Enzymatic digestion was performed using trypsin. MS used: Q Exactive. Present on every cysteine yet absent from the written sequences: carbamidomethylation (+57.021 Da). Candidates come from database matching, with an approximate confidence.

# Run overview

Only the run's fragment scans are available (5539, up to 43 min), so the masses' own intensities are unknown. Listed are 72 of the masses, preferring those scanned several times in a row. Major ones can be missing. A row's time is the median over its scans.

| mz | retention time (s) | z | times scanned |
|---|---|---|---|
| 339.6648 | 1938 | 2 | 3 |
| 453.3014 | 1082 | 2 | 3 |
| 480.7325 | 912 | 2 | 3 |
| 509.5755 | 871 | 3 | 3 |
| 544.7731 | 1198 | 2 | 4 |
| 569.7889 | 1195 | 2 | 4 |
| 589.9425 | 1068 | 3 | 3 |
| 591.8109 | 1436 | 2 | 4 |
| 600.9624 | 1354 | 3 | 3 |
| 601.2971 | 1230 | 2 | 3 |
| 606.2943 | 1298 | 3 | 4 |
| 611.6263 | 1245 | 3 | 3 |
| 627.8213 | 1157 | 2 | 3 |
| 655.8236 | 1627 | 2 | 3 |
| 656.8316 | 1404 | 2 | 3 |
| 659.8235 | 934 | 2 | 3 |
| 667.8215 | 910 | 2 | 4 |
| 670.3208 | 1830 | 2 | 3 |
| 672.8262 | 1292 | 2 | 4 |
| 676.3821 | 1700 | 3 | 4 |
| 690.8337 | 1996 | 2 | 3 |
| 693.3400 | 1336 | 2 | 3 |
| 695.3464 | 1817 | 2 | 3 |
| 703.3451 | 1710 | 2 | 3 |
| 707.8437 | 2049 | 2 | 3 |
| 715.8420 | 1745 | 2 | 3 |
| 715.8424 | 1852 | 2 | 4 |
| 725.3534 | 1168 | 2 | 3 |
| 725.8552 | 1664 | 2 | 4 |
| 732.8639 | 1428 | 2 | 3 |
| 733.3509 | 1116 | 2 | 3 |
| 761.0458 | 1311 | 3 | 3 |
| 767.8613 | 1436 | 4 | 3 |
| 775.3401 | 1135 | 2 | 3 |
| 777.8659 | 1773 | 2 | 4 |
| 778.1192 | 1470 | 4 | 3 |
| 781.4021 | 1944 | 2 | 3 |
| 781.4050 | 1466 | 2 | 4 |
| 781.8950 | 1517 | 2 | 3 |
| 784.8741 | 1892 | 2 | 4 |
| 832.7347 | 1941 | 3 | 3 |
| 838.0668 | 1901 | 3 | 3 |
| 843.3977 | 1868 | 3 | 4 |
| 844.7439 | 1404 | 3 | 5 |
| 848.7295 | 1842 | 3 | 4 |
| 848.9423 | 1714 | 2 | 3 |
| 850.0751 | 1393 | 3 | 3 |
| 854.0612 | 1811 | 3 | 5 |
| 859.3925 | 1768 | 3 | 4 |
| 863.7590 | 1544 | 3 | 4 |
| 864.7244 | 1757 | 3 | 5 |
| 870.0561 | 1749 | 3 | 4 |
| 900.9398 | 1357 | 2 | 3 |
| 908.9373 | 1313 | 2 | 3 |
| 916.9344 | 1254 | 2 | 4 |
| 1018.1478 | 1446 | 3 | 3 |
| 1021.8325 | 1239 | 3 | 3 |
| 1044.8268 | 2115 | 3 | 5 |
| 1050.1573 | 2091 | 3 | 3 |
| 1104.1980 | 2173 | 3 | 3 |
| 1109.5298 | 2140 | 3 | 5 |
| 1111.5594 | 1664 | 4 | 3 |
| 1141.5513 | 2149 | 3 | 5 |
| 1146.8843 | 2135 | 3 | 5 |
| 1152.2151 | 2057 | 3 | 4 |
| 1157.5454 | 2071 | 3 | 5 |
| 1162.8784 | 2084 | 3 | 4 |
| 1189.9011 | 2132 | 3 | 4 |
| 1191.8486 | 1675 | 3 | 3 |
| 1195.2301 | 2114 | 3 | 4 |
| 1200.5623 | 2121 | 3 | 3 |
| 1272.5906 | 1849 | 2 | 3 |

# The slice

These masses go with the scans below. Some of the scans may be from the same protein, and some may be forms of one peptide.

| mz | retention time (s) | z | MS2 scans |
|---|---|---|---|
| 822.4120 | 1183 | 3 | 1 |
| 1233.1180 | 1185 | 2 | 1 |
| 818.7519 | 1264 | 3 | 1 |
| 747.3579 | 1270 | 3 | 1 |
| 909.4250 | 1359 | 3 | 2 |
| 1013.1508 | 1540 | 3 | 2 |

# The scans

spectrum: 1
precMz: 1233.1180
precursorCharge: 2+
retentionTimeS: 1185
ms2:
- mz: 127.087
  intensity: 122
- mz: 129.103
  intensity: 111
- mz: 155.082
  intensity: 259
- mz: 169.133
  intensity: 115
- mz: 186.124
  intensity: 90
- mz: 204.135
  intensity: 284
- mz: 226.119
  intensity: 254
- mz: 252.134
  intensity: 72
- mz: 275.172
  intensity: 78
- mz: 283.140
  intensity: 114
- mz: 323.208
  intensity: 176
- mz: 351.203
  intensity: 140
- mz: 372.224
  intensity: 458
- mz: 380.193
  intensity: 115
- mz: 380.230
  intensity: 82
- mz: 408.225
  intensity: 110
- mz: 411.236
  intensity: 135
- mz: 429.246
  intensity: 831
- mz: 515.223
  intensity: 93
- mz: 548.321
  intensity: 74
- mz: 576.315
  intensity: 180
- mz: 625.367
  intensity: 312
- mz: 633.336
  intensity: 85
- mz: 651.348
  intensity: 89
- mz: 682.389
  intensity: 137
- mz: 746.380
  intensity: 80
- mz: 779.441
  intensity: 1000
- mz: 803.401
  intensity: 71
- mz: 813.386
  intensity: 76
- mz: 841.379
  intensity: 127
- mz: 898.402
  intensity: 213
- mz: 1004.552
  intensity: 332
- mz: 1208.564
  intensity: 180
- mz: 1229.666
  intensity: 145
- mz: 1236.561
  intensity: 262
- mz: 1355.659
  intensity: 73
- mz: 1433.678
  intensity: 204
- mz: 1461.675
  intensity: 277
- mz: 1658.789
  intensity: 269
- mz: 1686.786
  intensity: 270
Fragment ions: 779.44 y9+, 429.25 y5+, 372.22 y4+, 1004.55 y12+, 625.37 y7+, 204.14 y2+, 1461.68 b17+, 1686.79 b20+, 1658.79 a20+, 1236.56 b14+, 155.08 GP internal, 226.12 PGA internal, 1433.68 a17+, 1208.56 a14+, 1229.67 y15+, 351.20 PGPV internal, 682.39 y8+, 127.09 GP-CO internal, 380.19 PGAPG internal, 283.14 GAPG internal, 129.10 y1-H2O+, 408.23 PGPVG internal, 515.22 b5+, 186.12 y2-H2O+, 275.17 y3+, 252.13 GPP internal
Assignment: GDRGETGPSGPPGAPGAPGAPGPVGPAGK [good]

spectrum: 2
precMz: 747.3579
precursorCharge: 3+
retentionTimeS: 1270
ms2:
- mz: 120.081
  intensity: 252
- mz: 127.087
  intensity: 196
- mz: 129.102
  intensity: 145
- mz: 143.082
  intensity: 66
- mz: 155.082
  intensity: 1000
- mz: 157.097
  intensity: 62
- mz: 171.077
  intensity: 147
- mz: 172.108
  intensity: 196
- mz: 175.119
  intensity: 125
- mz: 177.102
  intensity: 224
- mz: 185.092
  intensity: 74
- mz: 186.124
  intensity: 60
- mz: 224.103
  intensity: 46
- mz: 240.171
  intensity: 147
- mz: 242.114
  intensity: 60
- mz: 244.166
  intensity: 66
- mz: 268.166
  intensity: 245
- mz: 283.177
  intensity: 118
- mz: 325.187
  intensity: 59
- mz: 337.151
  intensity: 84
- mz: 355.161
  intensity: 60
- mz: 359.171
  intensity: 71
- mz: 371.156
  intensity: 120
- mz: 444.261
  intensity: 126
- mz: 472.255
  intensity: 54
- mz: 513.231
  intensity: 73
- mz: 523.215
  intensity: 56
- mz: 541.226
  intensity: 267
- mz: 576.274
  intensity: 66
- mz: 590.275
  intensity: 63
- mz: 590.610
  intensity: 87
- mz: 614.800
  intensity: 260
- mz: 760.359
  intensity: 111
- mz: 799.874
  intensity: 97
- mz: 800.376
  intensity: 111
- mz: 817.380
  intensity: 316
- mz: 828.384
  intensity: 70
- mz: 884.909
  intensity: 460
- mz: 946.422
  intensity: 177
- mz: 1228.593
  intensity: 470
Fragment ions: 884.91 y19++, 120.08 immonium F, 177.10 a2+, 444.26 a5+, 175.12 y1+, 359.17 b4+, 472.26 b5+
Assignment: GFPGIPGPSGEPGKQ(deam)GPSGSSGER [tentative]

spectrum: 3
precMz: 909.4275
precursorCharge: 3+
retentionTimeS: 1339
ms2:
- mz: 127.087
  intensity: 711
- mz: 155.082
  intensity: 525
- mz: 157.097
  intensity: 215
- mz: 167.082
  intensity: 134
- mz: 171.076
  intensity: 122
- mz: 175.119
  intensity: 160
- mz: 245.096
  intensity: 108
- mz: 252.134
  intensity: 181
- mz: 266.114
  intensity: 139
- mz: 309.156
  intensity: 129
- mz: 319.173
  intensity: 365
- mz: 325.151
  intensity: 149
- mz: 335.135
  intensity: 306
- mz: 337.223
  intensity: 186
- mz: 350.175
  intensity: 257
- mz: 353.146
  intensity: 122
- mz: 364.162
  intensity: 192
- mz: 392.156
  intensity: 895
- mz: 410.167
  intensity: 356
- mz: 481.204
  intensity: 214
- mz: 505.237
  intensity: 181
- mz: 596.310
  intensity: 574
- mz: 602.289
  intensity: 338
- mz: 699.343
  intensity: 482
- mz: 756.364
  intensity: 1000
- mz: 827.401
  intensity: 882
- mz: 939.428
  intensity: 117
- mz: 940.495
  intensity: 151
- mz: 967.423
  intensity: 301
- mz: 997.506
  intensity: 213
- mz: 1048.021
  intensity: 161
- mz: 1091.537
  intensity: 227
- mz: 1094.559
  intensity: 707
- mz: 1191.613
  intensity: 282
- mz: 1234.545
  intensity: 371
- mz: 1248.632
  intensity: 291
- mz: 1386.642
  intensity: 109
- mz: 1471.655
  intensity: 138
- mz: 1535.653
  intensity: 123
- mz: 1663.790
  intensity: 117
Fragment ions: 756.36 y8+, 392.16 b5-H2O+, 827.40 y9+, 127.09 GP-CO internal, 1094.56 y12+, 596.31 y13++, 155.08 GP internal, 699.34 y7+, 1234.55 b14+, 319.17 y3+, 410.17 b5+, 602.29 y6+, 335.14 b4-H2O+, 1248.63 y14+, 1191.61 y13+, 350.18 y7++, 997.51 y11+, 505.24 y5+, 252.13 GPP internal, 175.12 y1+, 325.15 a4+, 266.11 b3+, 1471.66 b17-CH4SO+, 309.16 GPPG internal, 1535.65 b17+, 353.15 b4+, 245.10 PM(ox) internal
Assignment: (pyro)-QGPSGSSGERGPPGPM(ox)GPPGIAGPPGESGR [firm]

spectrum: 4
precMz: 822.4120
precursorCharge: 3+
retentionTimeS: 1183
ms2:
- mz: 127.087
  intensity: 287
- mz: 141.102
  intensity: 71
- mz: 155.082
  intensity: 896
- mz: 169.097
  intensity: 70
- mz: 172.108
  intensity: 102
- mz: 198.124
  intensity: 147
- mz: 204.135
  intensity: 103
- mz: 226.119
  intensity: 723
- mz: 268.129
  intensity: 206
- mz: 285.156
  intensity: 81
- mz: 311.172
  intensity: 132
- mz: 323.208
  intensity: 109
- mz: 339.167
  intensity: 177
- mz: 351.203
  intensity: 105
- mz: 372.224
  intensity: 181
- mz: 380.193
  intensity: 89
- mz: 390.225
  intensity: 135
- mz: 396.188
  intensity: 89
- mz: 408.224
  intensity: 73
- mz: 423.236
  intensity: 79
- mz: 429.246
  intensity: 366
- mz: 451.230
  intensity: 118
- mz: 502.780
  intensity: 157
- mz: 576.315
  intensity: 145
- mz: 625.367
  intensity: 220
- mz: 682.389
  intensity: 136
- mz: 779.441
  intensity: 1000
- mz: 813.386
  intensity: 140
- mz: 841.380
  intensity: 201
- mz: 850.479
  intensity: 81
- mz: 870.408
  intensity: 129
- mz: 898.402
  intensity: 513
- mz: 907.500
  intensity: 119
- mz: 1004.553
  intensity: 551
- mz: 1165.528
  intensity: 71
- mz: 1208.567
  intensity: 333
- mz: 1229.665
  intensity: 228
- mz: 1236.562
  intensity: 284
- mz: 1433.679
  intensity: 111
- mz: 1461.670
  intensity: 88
The same neutral mass as scan 1, at another charge and at about the same time. Shared peaks include that scan's y2+, y4+, y5+, y7+, y8+, y9+, y12+ and y15+.
Fragment ions: 779.44 y9+, 155.08 GP internal, 226.12 PGA internal, 1004.55 y12+, 429.25 y5+, 1208.57 a14+, 127.09 GP-CO internal, 1236.56 b14+, 1229.67 y15+, 625.37 y7+, 372.22 y4+, 339.17 PSGP internal, 502.78 y12++, 682.39 y8+, 390.23 y9++, 311.17 GPVG internal, 907.50 y11+, 451.23 PGAPGA internal, 1433.68 a17+, 351.20 PGPV internal, 204.14 y2+, 380.19 PGAPG internal, 1461.67 b17+, 850.48 y10+, 408.22 PGPVG internal, 1165.53 b13+, 141.10 AP-CO internal, 169.10 AP internal
Assignment: GDRGETGPSGPPGAPGAPGAPGPVGPAGK [good]

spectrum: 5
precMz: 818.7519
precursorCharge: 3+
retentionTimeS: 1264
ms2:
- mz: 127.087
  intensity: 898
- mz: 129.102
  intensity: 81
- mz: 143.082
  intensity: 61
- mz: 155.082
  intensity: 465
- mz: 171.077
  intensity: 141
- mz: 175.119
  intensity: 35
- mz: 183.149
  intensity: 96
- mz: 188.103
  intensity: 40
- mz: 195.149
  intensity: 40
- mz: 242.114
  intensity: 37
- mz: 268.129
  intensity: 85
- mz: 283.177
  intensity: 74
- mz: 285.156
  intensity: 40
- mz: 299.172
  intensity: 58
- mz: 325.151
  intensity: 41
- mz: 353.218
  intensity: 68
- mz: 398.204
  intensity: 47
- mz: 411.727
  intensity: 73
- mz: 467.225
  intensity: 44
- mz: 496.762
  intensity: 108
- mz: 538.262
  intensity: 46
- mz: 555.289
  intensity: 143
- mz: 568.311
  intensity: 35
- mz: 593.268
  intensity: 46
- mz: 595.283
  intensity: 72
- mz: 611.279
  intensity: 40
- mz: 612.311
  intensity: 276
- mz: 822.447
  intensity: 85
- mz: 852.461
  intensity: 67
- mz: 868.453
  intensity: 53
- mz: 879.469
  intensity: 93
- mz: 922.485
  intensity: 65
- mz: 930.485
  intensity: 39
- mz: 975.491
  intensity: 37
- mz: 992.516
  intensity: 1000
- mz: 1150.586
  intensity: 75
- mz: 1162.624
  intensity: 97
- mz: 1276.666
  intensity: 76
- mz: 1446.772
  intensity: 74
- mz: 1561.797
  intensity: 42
Fragment ions: 992.52 y10+, 127.09 a2+, 155.08 b2+, 612.31 y6+, 555.29 y5+, 171.08 P(ox)G internal, 496.76 y10++, 1162.62 y12+, 879.47 y9+, 268.13 P(ox)GP internal, 822.45 y8+, 1276.67 y13+, 1150.59 y25++, 283.18 PGK internal, 1446.77 y15+, 411.73 y8++, 595.28 y6-NH3+, 922.49 y19++, 143.08 P(ox)G-CO internal, 398.20 PGKD internal, 593.27 b8-H2O+, 538.26 y5-NH3+, 467.23 b6+, 1561.80 y16+, 611.28 b8+, 285.16 GIN internal, 242.11 PGS internal, 975.49 y10-NH3+, 568.31 PGKDGI internal, 175.12 y1+
Assignment: GPPGSAGSPGKDGINGIP(ox)GPIGP(ox)P(ox)GPR [speculative] / GPPGSAGSPGKDGINGIP(ox)GPIGPP(ox)GP(ox)R [speculative]

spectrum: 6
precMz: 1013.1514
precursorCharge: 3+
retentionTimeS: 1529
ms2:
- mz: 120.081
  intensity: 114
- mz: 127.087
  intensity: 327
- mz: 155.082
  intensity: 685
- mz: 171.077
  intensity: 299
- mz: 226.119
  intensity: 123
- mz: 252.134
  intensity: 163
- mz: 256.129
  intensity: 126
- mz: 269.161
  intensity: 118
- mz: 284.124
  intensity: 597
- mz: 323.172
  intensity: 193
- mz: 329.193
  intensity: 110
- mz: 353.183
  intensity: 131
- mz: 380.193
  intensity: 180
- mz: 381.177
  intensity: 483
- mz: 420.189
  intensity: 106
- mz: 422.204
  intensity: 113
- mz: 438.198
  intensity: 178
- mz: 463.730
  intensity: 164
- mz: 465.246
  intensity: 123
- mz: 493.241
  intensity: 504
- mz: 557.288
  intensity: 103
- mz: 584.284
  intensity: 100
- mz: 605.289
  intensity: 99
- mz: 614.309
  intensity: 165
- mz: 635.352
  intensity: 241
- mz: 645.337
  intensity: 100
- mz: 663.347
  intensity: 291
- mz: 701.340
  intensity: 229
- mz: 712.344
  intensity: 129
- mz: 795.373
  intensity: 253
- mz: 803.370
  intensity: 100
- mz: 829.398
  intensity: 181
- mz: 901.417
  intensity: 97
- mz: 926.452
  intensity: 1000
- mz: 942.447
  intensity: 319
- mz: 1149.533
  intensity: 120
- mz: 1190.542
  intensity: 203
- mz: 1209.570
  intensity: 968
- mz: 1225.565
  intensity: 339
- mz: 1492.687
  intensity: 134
Fragment ions: 1225.57 y13+, 942.45 y10+, 663.35 b8+, 635.35 a8+, 701.34 y7+, 614.31 y6+, 120.08 immonium F, 329.19 y3+, 557.29 y5+, 803.37 y17++, 645.34 b8-H2O+
Assignment: GIPGPPGSPGPQGFQGPPGEPGEPGSSGPMGPR selected as M+1 [good]

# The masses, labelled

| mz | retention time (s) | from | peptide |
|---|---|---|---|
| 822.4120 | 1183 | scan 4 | GDRGETGPSGPPGAPGAPGAPGPVGPAGK |
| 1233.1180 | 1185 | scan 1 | GDRGETGPSGPPGAPGAPGAPGPVGPAGK |
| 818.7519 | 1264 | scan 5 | GPPGSAGSPGKDGINGIP(ox)GPIGP(ox)P(ox)GPR (only a guess) |
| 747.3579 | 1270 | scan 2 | GFPGIPGPSGEPGKQ(deam)GPSGSSGER (only a guess) |
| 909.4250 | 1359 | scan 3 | (pyro)-QGPSGSSGERGPPGPM(ox)GPPGIAGPPGESGR |
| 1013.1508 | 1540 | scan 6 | GIPGPPGSPGPQGFQGPPGEPGEPGSSGPMGPR selected as M+1 |